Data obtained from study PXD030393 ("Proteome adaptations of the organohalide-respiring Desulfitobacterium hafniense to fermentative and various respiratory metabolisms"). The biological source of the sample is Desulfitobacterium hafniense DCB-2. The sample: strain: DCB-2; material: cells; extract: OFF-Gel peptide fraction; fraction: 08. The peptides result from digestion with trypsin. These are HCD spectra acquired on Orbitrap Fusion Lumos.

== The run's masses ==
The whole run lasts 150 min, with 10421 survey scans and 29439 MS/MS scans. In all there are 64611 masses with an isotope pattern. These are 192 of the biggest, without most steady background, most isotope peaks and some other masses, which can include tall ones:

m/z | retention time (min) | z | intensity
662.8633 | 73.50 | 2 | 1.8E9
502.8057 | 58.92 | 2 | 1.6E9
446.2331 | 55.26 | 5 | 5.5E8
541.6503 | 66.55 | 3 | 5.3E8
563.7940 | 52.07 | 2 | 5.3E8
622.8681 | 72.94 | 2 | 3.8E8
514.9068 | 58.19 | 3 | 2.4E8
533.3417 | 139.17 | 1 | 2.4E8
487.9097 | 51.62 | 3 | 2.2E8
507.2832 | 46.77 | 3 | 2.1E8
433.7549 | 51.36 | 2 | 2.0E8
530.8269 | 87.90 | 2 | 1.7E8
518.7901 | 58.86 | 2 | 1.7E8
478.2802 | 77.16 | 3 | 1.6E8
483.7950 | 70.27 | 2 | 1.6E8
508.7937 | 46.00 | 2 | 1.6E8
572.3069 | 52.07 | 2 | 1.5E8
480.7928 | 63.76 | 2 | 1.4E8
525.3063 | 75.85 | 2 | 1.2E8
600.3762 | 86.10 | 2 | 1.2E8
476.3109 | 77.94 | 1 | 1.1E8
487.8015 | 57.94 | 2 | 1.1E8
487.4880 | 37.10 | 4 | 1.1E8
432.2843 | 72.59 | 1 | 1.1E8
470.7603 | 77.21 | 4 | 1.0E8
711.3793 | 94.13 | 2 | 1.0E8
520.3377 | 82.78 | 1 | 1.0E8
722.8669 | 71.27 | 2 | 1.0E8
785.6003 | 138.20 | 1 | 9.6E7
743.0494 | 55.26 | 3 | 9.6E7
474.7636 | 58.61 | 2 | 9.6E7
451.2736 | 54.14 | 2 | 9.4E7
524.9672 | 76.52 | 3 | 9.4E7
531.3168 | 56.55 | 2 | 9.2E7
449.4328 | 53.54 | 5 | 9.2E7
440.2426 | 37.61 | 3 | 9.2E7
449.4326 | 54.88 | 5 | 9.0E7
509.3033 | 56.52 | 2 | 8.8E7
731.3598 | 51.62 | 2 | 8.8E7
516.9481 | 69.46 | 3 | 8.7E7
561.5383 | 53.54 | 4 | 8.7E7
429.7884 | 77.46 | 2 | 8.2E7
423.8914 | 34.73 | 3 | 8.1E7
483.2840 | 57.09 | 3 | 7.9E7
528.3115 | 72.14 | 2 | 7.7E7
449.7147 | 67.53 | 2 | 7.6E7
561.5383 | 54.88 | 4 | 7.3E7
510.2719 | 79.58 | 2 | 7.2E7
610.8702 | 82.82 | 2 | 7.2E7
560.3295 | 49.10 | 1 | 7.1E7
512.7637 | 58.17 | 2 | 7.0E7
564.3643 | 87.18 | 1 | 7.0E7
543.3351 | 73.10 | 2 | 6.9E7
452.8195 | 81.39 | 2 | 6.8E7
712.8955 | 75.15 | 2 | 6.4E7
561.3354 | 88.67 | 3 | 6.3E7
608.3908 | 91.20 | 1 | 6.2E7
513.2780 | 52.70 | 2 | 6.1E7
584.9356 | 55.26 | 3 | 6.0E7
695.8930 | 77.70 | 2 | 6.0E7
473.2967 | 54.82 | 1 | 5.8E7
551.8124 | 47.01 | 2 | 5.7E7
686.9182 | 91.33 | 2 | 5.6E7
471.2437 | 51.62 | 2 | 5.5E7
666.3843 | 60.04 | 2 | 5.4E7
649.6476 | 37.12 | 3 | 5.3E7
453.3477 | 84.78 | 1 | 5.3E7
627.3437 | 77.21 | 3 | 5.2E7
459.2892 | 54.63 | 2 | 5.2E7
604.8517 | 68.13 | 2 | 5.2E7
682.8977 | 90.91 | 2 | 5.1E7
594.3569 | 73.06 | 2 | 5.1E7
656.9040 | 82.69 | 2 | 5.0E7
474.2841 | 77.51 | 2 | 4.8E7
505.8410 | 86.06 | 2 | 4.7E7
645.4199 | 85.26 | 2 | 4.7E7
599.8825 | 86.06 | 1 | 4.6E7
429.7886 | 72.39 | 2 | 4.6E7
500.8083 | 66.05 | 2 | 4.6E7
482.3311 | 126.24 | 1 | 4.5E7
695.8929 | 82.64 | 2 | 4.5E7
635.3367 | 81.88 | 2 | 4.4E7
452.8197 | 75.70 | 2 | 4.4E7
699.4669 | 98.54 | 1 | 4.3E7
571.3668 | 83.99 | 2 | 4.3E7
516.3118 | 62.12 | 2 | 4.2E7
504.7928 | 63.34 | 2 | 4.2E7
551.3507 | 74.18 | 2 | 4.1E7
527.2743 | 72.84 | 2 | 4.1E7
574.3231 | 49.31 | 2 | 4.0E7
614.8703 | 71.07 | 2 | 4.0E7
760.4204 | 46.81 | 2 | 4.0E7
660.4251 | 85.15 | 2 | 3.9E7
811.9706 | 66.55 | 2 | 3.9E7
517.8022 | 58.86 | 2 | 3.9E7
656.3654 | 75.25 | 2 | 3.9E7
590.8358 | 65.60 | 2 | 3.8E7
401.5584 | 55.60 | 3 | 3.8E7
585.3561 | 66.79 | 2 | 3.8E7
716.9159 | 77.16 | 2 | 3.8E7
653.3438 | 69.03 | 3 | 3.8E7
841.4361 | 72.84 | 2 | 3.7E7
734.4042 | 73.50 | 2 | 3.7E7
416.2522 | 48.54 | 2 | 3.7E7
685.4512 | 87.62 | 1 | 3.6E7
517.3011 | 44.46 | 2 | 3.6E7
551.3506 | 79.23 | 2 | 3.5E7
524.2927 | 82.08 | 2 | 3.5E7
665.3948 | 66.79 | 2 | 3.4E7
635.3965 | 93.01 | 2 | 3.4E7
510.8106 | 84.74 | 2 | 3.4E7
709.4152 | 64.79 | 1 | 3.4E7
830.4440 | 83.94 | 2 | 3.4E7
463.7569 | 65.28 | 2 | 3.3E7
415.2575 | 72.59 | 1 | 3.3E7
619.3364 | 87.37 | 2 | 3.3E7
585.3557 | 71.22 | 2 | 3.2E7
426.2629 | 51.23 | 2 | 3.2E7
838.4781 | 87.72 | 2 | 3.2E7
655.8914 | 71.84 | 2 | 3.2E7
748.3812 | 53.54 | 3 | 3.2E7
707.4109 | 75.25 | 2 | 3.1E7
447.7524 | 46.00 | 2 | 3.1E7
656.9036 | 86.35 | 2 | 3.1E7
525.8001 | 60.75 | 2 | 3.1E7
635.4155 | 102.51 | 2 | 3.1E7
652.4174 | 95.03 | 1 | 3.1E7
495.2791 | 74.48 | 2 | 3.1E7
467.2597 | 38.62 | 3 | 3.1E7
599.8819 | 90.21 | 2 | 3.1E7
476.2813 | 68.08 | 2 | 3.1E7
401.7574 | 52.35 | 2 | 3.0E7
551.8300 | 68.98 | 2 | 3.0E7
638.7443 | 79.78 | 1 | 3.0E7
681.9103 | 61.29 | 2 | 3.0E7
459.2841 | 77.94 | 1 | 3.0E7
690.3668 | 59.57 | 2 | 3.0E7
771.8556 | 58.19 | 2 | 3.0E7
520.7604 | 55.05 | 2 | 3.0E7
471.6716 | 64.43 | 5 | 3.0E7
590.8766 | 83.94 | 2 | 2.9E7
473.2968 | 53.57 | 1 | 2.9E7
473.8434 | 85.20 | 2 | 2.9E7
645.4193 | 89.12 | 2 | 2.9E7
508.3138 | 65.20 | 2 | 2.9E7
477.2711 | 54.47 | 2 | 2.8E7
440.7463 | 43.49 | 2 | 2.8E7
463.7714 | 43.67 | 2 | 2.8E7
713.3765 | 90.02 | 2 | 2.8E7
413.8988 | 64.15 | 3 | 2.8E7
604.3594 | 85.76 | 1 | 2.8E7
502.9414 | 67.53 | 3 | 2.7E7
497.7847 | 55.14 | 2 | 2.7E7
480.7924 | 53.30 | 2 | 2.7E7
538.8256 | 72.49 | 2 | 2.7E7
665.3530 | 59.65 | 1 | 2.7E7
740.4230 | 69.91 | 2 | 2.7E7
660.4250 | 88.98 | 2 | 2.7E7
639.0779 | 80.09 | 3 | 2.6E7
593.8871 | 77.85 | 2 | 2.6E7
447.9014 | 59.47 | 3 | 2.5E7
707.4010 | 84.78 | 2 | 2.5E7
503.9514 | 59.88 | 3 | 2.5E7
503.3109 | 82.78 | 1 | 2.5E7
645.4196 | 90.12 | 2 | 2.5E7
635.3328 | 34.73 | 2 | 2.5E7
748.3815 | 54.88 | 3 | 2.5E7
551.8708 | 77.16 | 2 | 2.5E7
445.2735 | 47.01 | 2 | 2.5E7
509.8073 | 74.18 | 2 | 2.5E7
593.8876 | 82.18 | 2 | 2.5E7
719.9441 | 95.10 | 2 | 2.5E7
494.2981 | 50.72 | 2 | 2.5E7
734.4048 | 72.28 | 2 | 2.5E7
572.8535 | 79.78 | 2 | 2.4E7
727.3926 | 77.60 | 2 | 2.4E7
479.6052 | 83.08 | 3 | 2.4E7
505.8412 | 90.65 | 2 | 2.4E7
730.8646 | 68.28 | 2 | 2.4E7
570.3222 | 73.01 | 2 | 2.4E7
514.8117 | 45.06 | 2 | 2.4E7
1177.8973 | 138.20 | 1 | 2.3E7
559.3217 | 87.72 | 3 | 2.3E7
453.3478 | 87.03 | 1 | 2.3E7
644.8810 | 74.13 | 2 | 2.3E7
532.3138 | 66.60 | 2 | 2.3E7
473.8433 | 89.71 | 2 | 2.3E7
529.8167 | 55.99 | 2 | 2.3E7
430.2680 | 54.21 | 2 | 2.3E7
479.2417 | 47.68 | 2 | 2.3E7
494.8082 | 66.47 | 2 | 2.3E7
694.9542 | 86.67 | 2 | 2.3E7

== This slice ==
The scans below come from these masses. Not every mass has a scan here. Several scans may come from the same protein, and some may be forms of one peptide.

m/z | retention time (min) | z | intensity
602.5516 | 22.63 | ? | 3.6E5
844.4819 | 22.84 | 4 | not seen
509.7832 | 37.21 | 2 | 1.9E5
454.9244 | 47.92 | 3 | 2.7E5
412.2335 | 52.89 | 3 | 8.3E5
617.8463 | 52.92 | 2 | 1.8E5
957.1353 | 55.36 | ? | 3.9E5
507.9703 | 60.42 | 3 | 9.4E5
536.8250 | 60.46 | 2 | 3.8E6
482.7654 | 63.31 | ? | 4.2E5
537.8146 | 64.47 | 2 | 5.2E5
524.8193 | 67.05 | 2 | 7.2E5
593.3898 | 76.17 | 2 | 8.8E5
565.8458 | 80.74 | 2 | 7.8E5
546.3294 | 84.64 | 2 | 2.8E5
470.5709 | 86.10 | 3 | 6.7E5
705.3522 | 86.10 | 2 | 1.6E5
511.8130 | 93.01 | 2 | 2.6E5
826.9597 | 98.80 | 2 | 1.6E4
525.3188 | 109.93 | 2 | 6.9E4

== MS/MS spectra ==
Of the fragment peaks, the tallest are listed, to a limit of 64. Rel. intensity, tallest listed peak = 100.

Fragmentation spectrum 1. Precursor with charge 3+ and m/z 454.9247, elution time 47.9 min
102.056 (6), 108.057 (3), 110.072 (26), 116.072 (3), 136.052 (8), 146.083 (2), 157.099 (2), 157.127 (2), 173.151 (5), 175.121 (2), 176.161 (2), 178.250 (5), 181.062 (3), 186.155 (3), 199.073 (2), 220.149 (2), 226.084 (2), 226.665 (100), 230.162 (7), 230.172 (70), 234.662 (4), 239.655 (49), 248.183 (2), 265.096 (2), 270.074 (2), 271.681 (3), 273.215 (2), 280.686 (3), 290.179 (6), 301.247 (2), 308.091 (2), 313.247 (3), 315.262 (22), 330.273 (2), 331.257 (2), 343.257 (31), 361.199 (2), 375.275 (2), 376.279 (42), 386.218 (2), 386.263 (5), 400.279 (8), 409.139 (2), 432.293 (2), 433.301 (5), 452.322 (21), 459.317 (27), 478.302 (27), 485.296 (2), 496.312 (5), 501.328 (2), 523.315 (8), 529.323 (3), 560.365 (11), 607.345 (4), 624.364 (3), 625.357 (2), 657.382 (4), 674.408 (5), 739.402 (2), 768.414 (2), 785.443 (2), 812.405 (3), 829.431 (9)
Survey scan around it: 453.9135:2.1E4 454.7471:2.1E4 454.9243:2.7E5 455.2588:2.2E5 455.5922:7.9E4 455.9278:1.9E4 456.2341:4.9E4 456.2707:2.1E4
Annotated peaks: [(376.28, "y(1) +K[TMT6plex]"), (523.32, "y(2) +M[Oxidation]"), (624.36, "y(3) +T"), (343.26, "b(1) +[TMT6plex]-I"), (496.31, "b(2) +H[Oxidation]"), (625.36, "b(3) +E"), (739.40, "b(4) +N"), (459.32, "y(2)-CH4SO"), (560.37, "y(3)-CH4SO"), (674.41, "y(4)-CH4SO"), (478.30, "b(2)-H2O"), (239.66, "b(2)-H2O(2+)"), (607.35, "b(3)-H2O"), (361.20, "b(4)-H2O(2+)"), (315.26, "a(1)"), (102.06, "immonium E"), (110.07, "immonium H"), (230.17, "whole tag")]
Best hit: [TMT6plex]-IH[Oxidation]ENTM[Oxidation]K[TMT6plex] - 90%
Protein: Glycine betaine methyltransferase (mtgB, Q24SP7)

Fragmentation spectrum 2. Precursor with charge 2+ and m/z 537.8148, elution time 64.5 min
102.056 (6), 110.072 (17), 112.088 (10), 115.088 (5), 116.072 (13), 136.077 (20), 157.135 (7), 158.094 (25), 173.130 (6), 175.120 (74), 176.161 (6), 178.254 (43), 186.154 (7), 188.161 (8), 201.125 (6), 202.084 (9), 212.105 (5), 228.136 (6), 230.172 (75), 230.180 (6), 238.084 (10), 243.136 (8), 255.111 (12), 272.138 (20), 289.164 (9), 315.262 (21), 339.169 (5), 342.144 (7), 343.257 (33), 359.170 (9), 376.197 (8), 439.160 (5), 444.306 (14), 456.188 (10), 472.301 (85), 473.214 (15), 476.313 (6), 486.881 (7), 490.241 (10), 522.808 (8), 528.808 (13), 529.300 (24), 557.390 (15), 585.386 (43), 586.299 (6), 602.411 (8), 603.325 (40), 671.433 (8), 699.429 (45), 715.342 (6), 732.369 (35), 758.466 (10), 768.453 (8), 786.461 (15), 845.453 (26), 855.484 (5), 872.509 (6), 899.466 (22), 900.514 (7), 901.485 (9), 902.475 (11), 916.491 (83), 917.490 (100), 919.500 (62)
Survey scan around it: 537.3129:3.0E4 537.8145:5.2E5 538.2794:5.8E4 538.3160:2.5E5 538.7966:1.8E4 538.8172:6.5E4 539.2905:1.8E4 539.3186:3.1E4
Annotated peaks: [(175.12, "y(1) +R"), (289.16, "y(2) +N"), (490.24, "y(4) +SN"), (603.33, "y(5) +I"), (732.37, "y(6) +E"), (343.26, "b(1) +[TMT6plex]-L"), (472.30, "b(2) +E"), (585.39, "b(3) +I"), (786.46, "b(5) +SN"), (900.51, "b(6) +N"), (158.09, "y(1)-NH3"), (272.14, "y(2)-NH3"), (473.21, "y(4)-NH3"), (586.30, "y(5)-NH3"), (715.34, "y(6)-NH3"), (768.45, "b(5)-H2O"), (315.26, "a(1)"), (444.31, "a(2)"), (557.39, "a(3)"), (758.47, "a(5)"), (872.51, "a(6)"), (528.81, "precursor-H2O(2+)"), (529.30, "precursor-NH3(2+)"), (173.13, "internal IS-CO"), (201.13, "internal IS"), (202.08, "internal SN"), (243.14, "internal EI"), (102.06, "immonium E"), (112.09, "immonium R-NH3"), (230.17, "whole tag")]
Best hit: [TMT6plex]-LEISNNR - 60%; or [TMT6plex]-LEINSNR - 30%
Protein: Transposase (DSY3417, Q24RY6), if the peptide is right

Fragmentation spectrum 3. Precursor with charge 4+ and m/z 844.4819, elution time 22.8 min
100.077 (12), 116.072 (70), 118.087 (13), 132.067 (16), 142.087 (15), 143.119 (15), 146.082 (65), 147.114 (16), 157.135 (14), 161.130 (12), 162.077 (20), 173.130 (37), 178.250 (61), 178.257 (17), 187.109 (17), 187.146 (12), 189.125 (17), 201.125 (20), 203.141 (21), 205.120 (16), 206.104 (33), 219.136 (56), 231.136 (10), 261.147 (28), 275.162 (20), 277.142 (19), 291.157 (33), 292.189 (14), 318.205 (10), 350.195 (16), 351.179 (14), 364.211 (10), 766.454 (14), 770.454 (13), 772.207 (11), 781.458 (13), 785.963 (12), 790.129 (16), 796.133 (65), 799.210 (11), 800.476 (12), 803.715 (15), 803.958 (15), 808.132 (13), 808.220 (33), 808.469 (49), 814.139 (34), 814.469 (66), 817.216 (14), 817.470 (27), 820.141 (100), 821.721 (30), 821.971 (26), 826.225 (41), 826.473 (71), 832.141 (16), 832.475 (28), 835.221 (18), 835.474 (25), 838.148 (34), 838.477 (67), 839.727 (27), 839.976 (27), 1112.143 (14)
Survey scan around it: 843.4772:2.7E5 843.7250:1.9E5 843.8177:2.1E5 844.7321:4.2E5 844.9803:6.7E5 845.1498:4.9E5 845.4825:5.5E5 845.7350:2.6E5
Annotated peaks: -
Best hit: not identified

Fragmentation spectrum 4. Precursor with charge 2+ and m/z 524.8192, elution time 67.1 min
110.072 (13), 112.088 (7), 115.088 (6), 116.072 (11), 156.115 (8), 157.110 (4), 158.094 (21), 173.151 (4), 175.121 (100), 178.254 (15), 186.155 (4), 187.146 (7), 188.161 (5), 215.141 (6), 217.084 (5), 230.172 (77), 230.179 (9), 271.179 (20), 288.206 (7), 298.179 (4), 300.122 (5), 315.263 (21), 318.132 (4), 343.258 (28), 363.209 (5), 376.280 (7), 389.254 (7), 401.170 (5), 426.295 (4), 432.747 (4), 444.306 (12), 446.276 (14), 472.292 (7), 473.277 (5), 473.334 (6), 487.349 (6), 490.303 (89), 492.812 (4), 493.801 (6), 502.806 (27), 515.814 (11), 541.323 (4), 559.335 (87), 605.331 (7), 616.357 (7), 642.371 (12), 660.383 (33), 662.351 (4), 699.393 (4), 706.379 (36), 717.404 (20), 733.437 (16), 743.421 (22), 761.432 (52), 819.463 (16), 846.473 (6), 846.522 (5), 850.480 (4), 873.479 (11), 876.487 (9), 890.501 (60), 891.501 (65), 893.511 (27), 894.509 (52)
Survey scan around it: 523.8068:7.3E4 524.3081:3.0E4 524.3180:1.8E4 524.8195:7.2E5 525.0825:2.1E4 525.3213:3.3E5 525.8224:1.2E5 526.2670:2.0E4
Annotated peaks: [(175.12, "y(1) +R"), (288.21, "y(2) +L"), (389.25, "y(3) +T"), (490.30, "y(4) +T"), (605.33, "y(5) +D"), (706.38, "y(6) +T"), (343.26, "b(1) +[TMT6plex]-I"), (444.31, "b(2) +T"), (559.34, "b(3) +D"), (660.38, "b(4) +T"), (761.43, "b(5) +T"), (157.11, "y(1)-H2O"), (158.09, "y(1)-NH3"), (271.18, "y(2)-NH3"), (472.29, "y(4)-H2O"), (473.28, "y(4)-NH3"), (426.30, "b(2)-H2O"), (541.32, "b(3)-H2O"), (642.37, "b(4)-H2O"), (743.42, "b(5)-H2O"), (315.26, "a(1)"), (733.44, "a(5)"), (515.81, "precursor-H2O(2+)"), (187.15, "internal TL-CO"), (215.14, "internal TL"), (217.08, "internal TD"), (300.12, "internal TDT-H2O"), (318.13, "internal TDT"), (112.09, "immonium R-NH3"), (230.17, "whole tag")]
Best hit: [TMT6plex]-ITDTTLR - 95%
Protein: Acetyl-CoA carboxylase, biotin carboxyl carrier protein (Dhaf_3508, B8FQ65)

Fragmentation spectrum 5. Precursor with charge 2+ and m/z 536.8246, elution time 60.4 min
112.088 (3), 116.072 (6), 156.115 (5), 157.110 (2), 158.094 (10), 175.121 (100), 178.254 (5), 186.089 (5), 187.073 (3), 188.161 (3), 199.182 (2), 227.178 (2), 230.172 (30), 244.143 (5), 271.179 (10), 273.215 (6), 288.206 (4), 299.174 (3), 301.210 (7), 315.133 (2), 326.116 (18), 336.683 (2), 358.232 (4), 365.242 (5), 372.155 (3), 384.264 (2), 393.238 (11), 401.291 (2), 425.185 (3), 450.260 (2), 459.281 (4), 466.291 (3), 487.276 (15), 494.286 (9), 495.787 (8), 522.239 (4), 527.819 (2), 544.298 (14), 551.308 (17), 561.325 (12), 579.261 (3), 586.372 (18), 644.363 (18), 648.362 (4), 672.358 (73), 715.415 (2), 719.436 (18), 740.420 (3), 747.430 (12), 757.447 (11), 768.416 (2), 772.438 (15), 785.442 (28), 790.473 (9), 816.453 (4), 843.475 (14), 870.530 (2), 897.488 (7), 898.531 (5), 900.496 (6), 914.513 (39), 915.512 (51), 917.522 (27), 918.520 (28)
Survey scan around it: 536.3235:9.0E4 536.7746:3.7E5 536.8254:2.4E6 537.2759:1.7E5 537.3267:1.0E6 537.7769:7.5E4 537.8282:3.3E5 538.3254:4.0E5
Annotated peaks: [(175.12, "y(1) +R"), (288.21, "y(2) +L"), (401.29, "y(3) +I"), (586.37, "y(5) +GQ"), (715.42, "y(6) +E"), (772.44, "y(7) +G"), (301.21, "b(1) +[TMT6plex]-A"), (358.23, "b(2) +G"), (487.28, "b(3) +E"), (544.30, "b(4) +G"), (672.36, "b(5) +Q"), (785.44, "b(6) +I"), (898.53, "b(7) +L"), (157.11, "y(1)-H2O"), (158.09, "y(1)-NH3"), (271.18, "y(2)-NH3"), (384.26, "y(3)-NH3"), (768.42, "b(6)-NH3"), (273.22, "a(1)"), (459.28, "a(3)"), (644.36, "a(5)"), (757.45, "a(6)"), (870.53, "a(7)"), (527.82, "precursor-H2O(2+)"), (186.09, "internal GQ"), (187.07, "internal GE"), (199.18, "internal IL-CO"), (227.18, "internal IL"), (299.17, "internal GQI"), (315.13, "internal EGQ"), (372.16, "internal GEGQ"), (112.09, "immonium R-NH3"), (230.17, "whole tag")]
Best hit: [TMT6plex]-AGEGQILR - 99%
Protein: Transcriptional regulator, XRE family (Dhaf_3128, B8G090)

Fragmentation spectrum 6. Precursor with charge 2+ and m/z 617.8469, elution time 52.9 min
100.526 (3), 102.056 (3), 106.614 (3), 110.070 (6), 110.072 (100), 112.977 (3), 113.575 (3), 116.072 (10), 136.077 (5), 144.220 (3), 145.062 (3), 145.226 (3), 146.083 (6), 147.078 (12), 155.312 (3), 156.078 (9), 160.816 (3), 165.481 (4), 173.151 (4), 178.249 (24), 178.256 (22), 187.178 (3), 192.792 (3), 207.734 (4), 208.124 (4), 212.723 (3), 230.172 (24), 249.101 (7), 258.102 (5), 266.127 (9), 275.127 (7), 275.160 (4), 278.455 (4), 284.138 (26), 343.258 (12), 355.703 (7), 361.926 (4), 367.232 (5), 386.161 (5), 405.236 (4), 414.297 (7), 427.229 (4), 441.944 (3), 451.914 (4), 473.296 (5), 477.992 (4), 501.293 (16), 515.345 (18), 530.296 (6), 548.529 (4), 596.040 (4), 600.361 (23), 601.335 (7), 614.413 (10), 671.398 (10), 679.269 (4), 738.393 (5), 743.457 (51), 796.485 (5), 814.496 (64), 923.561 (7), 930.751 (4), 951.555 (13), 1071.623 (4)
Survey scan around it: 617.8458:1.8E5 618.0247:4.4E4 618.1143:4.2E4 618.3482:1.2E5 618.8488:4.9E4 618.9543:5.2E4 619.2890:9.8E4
Annotated peaks: [(147.08, "y(1) +Q"), (284.14, "y(2) +H"), (343.26, "b(1) +[TMT6plex]-I"), (414.30, "b(2) +A"), (515.35, "b(3) +T"), (614.41, "b(4) +V"), (743.46, "b(5) +E"), (814.50, "b(6) +A"), (951.56, "b(7) +H"), (266.13, "y(2)-H2O"), (796.49, "b(6)-H2O"), (923.56, "a(7)"), (275.13, "internal HH"), (102.06, "immonium E"), (110.07, "immonium H"), (230.17, "whole tag")]
Best hit: [TMT6plex]-IATVEAHHQ - 99%
Protein: Rubrerythrin (Dhaf_0382, B8G1S6)

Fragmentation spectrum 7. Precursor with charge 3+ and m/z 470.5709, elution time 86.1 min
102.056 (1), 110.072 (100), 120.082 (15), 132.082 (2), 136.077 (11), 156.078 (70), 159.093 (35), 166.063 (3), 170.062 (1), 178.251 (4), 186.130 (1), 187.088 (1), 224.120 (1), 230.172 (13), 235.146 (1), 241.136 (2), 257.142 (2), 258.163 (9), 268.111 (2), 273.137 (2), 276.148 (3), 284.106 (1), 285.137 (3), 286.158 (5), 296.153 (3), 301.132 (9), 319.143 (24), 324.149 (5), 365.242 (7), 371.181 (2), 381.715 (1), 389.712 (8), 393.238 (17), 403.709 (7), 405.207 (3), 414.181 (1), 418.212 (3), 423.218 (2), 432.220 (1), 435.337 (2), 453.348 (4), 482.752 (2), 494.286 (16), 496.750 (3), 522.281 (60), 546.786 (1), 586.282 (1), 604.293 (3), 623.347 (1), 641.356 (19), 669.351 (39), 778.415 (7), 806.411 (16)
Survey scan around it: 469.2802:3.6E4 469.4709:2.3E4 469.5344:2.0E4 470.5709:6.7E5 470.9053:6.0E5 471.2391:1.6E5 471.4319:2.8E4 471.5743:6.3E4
Annotated peaks: [(156.08, "y(1) +H"), (319.14, "y(2) +Y"), (418.21, "y(3) +V"), (604.29, "y(4) +W"), (371.18, "y(5)(2+) +H"), (393.24, "b(1) +[TMT6plex]-Y"), (522.28, "b(2) +E"), (669.35, "b(3) +F"), (806.41, "b(4) +H"), (403.71, "b(4)(2+)"), (496.75, "b(5)(2+) +W"), (301.13, "y(2)-H2O"), (586.28, "y(4)-H2O"), (365.24, "a(1)"), (494.29, "a(2)"), (641.36, "a(3)"), (778.42, "a(4)"), (257.14, "internal FH-CO"), (258.16, "internal WV-CO"), (285.14, "internal FH"), (286.16, "internal WV"), (296.15, "internal HW-CO"), (324.15, "internal HW"), (414.18, "internal EFH"), (423.22, "internal HWV"), (102.06, "immonium E"), (110.07, "immonium H"), (120.08, "immonium F"), (136.08, "immonium Y"), (159.09, "immonium W"), (230.17, "whole tag")]
Best hit: [TMT6plex]-YEFHWVYH - 99%
Protein: Isoleucine--tRNA ligase (ileS, B8FT35)

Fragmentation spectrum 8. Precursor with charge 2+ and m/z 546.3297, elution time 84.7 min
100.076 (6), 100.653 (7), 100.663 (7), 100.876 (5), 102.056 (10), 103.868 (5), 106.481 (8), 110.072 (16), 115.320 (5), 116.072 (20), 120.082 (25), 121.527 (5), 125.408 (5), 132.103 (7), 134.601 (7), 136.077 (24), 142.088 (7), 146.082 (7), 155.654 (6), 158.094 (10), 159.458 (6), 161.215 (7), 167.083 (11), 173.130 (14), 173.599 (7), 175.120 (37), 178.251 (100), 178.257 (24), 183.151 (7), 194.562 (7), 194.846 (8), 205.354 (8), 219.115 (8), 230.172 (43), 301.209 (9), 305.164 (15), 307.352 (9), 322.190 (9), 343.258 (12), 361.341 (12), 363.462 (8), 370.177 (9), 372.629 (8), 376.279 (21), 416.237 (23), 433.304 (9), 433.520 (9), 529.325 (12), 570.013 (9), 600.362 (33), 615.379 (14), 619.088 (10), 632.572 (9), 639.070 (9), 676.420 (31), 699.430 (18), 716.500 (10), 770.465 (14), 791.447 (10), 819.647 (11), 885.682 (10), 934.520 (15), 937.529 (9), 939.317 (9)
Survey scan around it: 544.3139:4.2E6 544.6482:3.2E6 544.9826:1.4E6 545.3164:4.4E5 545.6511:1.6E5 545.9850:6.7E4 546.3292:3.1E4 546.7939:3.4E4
Annotated peaks: [(175.12, "y(1) +R"), (322.19, "y(2) +F"), (676.42, "y(6)"), (791.45, "y(7) +D"), (301.21, "b(1) +[TMT6plex]-A"), (416.24, "b(2) +D"), (529.33, "b(3) +I"), (600.36, "b(4) +A"), (699.43, "b(5) +V"), (770.47, "b(6) +A"), (158.09, "y(1)-NH3"), (305.16, "y(2)-NH3"), (120.08, "immonium F"), (230.17, "whole tag")]
Best hit: [TMT6plex]-ADIAVAFR - 99%
Protein: Rubrerythrin (Dhaf_0382, B8G1S6)

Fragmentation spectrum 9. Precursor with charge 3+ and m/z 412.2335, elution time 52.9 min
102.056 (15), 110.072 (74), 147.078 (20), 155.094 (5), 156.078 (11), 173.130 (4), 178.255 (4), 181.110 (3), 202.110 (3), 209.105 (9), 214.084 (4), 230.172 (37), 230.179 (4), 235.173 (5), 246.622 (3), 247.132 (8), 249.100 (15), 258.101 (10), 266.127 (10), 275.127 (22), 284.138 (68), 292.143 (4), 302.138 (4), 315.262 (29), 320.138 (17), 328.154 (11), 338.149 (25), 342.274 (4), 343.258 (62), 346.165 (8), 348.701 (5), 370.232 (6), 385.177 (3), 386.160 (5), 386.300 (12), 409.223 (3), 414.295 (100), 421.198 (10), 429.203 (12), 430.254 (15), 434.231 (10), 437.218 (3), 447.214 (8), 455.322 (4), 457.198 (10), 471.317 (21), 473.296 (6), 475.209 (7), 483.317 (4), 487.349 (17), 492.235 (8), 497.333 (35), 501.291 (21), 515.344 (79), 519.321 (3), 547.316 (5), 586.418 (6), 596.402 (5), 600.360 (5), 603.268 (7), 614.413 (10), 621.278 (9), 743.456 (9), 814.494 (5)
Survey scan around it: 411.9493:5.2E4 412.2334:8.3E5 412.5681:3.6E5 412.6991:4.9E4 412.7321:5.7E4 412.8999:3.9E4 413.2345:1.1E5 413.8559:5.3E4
Same neutral mass as scan 6, at another charge and at about the same time. The peaks in common include scan 6's b(1), b(2), b(3), b(4), b(5), b(6), y(1) and y(2).
Annotated peaks: [(147.08, "y(1) +Q"), (284.14, "y(2) +H"), (421.20, "y(3) +H"), (492.24, "y(4) +A"), (246.62, "y(4)(2+)"), (621.28, "y(5) +E"), (343.26, "b(1) +[TMT6plex]-I"), (414.30, "b(2) +A"), (515.34, "b(3) +T"), (614.41, "b(4) +V"), (743.46, "b(5) +E"), (814.49, "b(6) +A"), (266.13, "y(2)-H2O"), (475.21, "y(4)-NH3"), (603.27, "y(5)-H2O"), (302.14, "y(5)-H2O(2+)"), (497.33, "b(3)-H2O"), (596.40, "b(4)-H2O"), (315.26, "a(1)"), (386.30, "a(2)"), (487.35, "a(3)"), (586.42, "a(4)"), (181.11, "internal AH-CO"), (209.11, "internal AH"), (247.13, "internal HH-CO"), (275.13, "internal HH"), (320.14, "internal EAH-H2O"), (338.15, "internal EAH"), (346.17, "internal AHH"), (437.22, "internal VEAH"), (102.06, "immonium E"), (110.07, "immonium H"), (230.17, "whole tag")]
Best hit: [TMT6plex]-IATVEAHHQ - 99%
Protein: Rubrerythrin (Dhaf_0382, B8G1S6)

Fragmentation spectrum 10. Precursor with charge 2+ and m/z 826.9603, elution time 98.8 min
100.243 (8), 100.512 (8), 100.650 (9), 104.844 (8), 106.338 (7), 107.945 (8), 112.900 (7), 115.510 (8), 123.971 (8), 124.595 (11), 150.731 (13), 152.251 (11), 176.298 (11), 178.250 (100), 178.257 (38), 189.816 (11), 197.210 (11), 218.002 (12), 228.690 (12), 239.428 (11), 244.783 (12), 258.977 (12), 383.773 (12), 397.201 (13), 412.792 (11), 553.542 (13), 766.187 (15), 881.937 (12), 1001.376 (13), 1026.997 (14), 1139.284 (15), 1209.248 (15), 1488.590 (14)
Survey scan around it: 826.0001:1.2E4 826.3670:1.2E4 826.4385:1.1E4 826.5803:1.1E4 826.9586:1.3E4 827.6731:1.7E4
Annotated peaks: -
Best hit: unidentified

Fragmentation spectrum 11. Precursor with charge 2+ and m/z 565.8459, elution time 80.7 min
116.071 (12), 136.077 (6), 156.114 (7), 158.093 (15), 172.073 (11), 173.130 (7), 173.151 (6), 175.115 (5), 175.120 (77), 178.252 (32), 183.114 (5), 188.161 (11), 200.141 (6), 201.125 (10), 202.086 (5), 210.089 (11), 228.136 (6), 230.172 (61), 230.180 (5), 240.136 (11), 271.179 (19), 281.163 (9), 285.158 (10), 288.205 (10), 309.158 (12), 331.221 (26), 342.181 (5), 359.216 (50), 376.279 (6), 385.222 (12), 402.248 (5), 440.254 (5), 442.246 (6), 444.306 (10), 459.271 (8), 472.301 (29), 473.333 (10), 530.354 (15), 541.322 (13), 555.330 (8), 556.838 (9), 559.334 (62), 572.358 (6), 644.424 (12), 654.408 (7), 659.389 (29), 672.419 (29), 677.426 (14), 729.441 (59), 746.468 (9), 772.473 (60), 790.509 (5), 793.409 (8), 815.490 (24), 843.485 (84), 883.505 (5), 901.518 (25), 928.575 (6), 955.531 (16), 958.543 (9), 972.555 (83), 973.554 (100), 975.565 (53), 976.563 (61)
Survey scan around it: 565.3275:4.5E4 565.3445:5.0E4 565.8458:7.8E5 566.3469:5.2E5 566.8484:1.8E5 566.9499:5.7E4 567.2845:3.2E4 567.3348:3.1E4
Annotated peaks: [(175.12, "y(1) +R"), (288.21, "y(2) +I"), (402.25, "y(3) +N"), (459.27, "y(4) +G"), (572.36, "y(5) +L"), (659.39, "y(6) +S"), (772.47, "y(7) +I"), (359.22, "b(1) +[TMT6plex]-E"), (472.30, "b(2) +I"), (559.33, "b(3) +S"), (672.42, "b(4) +L"), (729.44, "b(5) +G"), (843.49, "b(6) +N"), (158.09, "y(1)-NH3"), (271.18, "y(2)-NH3"), (385.22, "y(3)-NH3"), (442.25, "y(4)-NH3"), (555.33, "y(5)-NH3"), (541.32, "b(3)-H2O"), (654.41, "b(4)-H2O"), (331.22, "a(1)"), (444.31, "a(2)"), (644.42, "a(4)"), (815.49, "a(6)"), (556.84, "precursor-H2O(2+)"), (172.07, "internal GN"), (173.13, "internal IS-CO"), (183.11, "internal IS-H2O"), (200.14, "internal NI-CO"), (201.13, "internal IS"), (228.14, "internal NI"), (285.16, "internal LGN"), (230.17, "whole tag")]
Best hit: [TMT6plex]-EISLGNIR - 99%
Protein: CRISPR-associated exonuclease Cas4 (Dhaf_3932, B8FSF9)

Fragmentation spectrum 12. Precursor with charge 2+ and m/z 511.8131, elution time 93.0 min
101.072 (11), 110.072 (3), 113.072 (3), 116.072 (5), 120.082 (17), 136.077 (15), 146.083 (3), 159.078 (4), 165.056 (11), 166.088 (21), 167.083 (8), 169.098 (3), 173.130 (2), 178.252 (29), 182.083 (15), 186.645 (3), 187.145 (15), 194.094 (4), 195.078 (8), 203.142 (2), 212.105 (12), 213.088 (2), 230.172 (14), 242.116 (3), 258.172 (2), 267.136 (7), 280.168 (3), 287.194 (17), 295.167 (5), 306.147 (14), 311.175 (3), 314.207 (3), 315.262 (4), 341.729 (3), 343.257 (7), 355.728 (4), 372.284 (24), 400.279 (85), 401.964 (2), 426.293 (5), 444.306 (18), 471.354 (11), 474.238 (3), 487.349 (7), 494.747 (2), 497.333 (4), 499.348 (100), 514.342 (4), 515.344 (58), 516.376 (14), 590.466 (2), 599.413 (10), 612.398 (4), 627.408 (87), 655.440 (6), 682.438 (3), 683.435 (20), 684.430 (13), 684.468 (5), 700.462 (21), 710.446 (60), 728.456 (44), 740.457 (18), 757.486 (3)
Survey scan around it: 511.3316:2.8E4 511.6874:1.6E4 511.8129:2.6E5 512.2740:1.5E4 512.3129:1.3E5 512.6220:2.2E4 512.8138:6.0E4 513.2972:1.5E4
Annotated peaks: [(182.08, "y(1) +Y"), (295.17, "y(2) +I"), (287.19, "b(1) +[TMT6plex]-G"), (400.28, "b(2) +I"), (499.35, "b(3) +V"), (627.41, "b(4) +Q"), (728.46, "b(5) +T"), (710.45, "b(5)-H2O"), (372.28, "a(2)"), (471.35, "a(3)"), (599.41, "a(4)"), (700.46, "a(5)"), (101.07, "immonium Q"), (136.08, "immonium Y"), (230.17, "whole tag")]
Best hit: [TMT6plex]-GIVQTIY - 98%
Protein: Carboxyl-terminal protease (Dhaf_4739, B8FYY2)

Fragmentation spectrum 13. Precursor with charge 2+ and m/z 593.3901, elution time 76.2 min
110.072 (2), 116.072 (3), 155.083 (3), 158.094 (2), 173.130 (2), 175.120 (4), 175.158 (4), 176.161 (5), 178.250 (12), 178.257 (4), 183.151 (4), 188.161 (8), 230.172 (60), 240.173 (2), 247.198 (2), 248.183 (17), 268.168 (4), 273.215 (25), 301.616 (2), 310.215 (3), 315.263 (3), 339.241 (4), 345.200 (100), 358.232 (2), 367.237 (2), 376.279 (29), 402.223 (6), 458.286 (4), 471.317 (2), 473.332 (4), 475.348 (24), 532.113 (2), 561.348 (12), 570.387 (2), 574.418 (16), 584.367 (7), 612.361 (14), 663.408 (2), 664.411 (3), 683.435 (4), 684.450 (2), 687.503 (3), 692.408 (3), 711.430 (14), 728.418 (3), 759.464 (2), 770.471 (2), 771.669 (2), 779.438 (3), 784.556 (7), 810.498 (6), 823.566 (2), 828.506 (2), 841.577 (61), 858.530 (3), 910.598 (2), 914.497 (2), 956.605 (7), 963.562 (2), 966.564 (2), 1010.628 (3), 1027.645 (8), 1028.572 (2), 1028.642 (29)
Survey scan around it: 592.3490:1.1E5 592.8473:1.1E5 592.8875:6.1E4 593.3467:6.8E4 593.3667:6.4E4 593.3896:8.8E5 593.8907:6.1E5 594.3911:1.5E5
Annotated peaks: [(376.28, "y(1) +K[TMT6plex]"), (475.35, "y(2) +V"), (574.42, "y(3) +V"), (687.50, "y(4) +I"), (784.56, "y(5) +P"), (841.58, "y(6) +G"), (345.20, "b(1) +[TMT6plex]-N[Deamidated]"), (402.22, "b(2) +G"), (612.36, "b(4) +PI"), (711.43, "b(5) +V"), (810.50, "b(6) +V"), (584.37, "a(4)"), (683.44, "a(5)"), (155.08, "internal GP"), (268.17, "internal GPI"), (310.22, "internal PIV"), (367.24, "internal GPIV"), (230.17, "whole tag")]
Best hit: [TMT6plex]-N[Deamidated]GPIVVK[TMT6plex] - 99%
Protein: Urocanate reductase (Dhaf_3960, B8FSI5)

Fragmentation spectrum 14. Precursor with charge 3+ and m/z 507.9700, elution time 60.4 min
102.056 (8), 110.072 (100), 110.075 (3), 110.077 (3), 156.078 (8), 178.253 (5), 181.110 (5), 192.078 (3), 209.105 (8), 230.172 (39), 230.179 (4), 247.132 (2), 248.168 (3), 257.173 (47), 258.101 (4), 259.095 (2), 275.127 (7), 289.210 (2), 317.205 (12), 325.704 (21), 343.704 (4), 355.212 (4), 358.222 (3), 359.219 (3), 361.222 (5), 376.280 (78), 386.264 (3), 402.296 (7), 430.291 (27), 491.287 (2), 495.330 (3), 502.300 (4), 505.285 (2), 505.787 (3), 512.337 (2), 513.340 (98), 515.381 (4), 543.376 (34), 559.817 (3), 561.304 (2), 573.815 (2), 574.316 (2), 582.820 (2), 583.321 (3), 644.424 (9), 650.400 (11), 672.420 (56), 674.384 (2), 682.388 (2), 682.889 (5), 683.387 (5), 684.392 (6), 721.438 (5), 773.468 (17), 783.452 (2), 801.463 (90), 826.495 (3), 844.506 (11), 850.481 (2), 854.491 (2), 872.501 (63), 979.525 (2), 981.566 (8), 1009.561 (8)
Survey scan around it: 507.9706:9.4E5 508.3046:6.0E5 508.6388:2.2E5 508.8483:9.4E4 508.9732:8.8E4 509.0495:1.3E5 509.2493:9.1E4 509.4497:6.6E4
Annotated peaks: [(376.28, "y(1) +K[TMT6plex]"), (513.34, "y(2) +H"), (257.17, "y(2)(2+)"), (650.40, "y(3) +H"), (325.70, "y(3)(2+)"), (721.44, "y(4) +A"), (361.22, "y(4)(2+)"), (850.48, "y(5) +E"), (979.53, "y(6) +E"), (317.21, "b(1) +[TMT6plex]-S"), (430.29, "b(2) +L"), (543.38, "b(3) +L"), (672.42, "b(4) +E"), (801.46, "b(5) +E"), (872.50, "b(6) +A"), (1009.56, "b(7) +H"), (505.29, "b(7)(2+)"), (573.82, "b(8)(2+) +H"), (495.33, "y(2)-H2O"), (783.45, "b(5)-H2O"), (854.49, "b(6)-H2O"), (289.21, "a(1)"), (402.30, "a(2)"), (515.38, "a(3)"), (644.42, "a(4)"), (773.47, "a(5)"), (844.51, "a(6)"), (981.57, "a(7)"), (181.11, "internal AH-CO"), (209.11, "internal AH"), (247.13, "internal HH-CO"), (259.10, "internal EE"), (275.13, "internal HH"), (102.06, "immonium E"), (110.07, "immonium H"), (230.17, "whole tag"), (574.32, "b(8)(2+)+i")]
Best hit: [TMT6plex]-SLLEEAHHK[TMT6plex] - 99%
Protein: 2-C-methyl-D-erythritol 4-phosphate cytidylyltransferase (ispD, B8G1T8)

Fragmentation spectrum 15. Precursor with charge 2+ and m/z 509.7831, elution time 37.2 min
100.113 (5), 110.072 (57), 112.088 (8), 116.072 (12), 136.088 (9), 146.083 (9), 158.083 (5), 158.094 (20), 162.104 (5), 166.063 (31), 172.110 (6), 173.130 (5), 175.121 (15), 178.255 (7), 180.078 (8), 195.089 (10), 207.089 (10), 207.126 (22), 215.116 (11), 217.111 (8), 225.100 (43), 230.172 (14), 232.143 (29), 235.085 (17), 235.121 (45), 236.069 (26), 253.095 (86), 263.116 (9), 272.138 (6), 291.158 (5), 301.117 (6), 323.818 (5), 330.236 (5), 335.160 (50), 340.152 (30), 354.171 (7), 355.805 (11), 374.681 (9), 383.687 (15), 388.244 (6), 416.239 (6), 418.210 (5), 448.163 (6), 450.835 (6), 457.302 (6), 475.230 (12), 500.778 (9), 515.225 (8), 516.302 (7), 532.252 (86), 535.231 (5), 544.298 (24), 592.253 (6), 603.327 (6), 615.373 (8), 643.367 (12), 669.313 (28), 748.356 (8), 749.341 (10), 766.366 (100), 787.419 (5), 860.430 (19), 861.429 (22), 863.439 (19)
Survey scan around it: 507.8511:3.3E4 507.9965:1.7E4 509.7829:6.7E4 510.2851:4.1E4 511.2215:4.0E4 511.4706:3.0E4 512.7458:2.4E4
Annotated peaks: [(175.12, "y(1) +R"), (232.14, "y(2) +G"), (603.33, "y(6)"), (416.24, "b(2) +[TMT6plex]-GE"), (544.30, "b(3) +Q"), (643.37, "b(4) +V"), (787.42, "b(6) +SG"), (158.09, "y(1)-NH3"), (215.12, "y(2)-NH3"), (272.14, "y(3)-NH3"), (388.24, "a(2)"), (516.30, "a(3)"), (615.37, "a(4)"), (500.78, "precursor-H2O(2+)"), (112.09, "immonium R-NH3"), (230.17, "whole tag")]
Best hit: [TMT6plex]-GEQVSGGR - 90%
Protein: Ribonuclease 3 (rnc, B8FRR9)

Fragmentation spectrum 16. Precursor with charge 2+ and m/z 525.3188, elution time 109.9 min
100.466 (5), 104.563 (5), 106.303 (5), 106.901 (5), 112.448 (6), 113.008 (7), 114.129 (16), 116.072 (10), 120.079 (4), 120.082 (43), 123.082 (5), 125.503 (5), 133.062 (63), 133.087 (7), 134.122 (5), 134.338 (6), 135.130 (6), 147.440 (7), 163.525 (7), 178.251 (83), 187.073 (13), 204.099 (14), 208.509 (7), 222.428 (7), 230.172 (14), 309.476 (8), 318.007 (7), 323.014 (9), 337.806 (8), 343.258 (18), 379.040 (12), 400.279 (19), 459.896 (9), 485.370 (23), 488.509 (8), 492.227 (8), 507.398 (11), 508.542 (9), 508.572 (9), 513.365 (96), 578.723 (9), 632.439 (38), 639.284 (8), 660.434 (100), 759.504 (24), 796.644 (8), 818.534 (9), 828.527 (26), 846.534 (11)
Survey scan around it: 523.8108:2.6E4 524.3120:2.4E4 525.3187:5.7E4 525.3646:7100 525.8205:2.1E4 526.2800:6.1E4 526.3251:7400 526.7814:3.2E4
Annotated peaks: [(133.06, "y(1) +N"), (204.10, "y(2) +A"), (343.26, "b(1) +[TMT6plex]-L"), (400.28, "b(2) +G"), (513.37, "b(3) +L"), (660.43, "b(4) +F"), (759.50, "b(5) +V"), (846.53, "b(6) +S"), (187.07, "y(2)-NH3"), (828.53, "b(6)-H2O"), (485.37, "a(3)"), (632.44, "a(4)"), (120.08, "immonium F"), (230.17, "whole tag")]
Best hit: [TMT6plex]-LGLFVSAN - 99%
Protein: Urocanate reductase (Dhaf_3960, B8FSI5)

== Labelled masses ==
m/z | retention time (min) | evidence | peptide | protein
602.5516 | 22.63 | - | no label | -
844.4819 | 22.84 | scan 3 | no label | -
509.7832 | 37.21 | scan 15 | [TMT6plex]-GEQVSGGR | rnc
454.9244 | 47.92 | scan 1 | [TMT6plex]-IH[Oxidation]ENTM[Oxidation]K[TMT6plex] | mtgB
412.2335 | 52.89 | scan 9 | [TMT6plex]-IATVEAHHQ | Rubrerythrin (B8G1S6)
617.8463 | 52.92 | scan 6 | [TMT6plex]-IATVEAHHQ | Rubrerythrin (B8G1S6)
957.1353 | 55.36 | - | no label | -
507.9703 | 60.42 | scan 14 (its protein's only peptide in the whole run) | [TMT6plex]-SLLEEAHHK[TMT6plex] | ispD (rests on one peptide)
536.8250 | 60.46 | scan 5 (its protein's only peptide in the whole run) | [TMT6plex]-AGEGQILR | Transcriptional regulator, XRE family (B8G090) (rests on one peptide)
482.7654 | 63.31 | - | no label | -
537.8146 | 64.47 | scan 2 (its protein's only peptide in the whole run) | [TMT6plex]-LEISNNR (uncertain) | Transposase (Q24RY6), if the peptide is right (rests on one peptide)
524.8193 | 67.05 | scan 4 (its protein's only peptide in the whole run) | [TMT6plex]-ITDTTLR | Acetyl-CoA carboxylase, biotin carboxyl carrier protein (B8FQ65) (rests on one peptide)
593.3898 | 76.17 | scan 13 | [TMT6plex]-N[Deamidated]GPIVVK[TMT6plex] | Urocanate reductase (B8FSI5)
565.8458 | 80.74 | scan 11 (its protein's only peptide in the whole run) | [TMT6plex]-EISLGNIR | CRISPR-associated exonuclease Cas4 (B8FSF9) (rests on one peptide)
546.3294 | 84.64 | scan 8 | [TMT6plex]-ADIAVAFR | Rubrerythrin (B8G1S6)
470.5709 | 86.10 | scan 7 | [TMT6plex]-YEFHWVYH | ileS
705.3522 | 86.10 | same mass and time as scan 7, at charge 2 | [TMT6plex]-YEFHWVYH | ileS
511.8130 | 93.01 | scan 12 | [TMT6plex]-GIVQTIY | Carboxyl-terminal protease (B8FYY2)
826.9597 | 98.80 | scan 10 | no label | -
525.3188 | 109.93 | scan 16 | [TMT6plex]-LGLFVSAN | Urocanate reductase (B8FSI5)

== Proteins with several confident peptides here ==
- Scans 6, 8 and 9: 2 peptides of Rubrerythrin (Dhaf_0382, B8G1S6). These scans cover residues 118-125 and 127-135 of its 194 residues.
- Scans 13 and 16: 2 peptides of Urocanate reductase (Dhaf_3960, B8FSI5). These scans cover residues 53-59 and 450-457 of its 577 residues.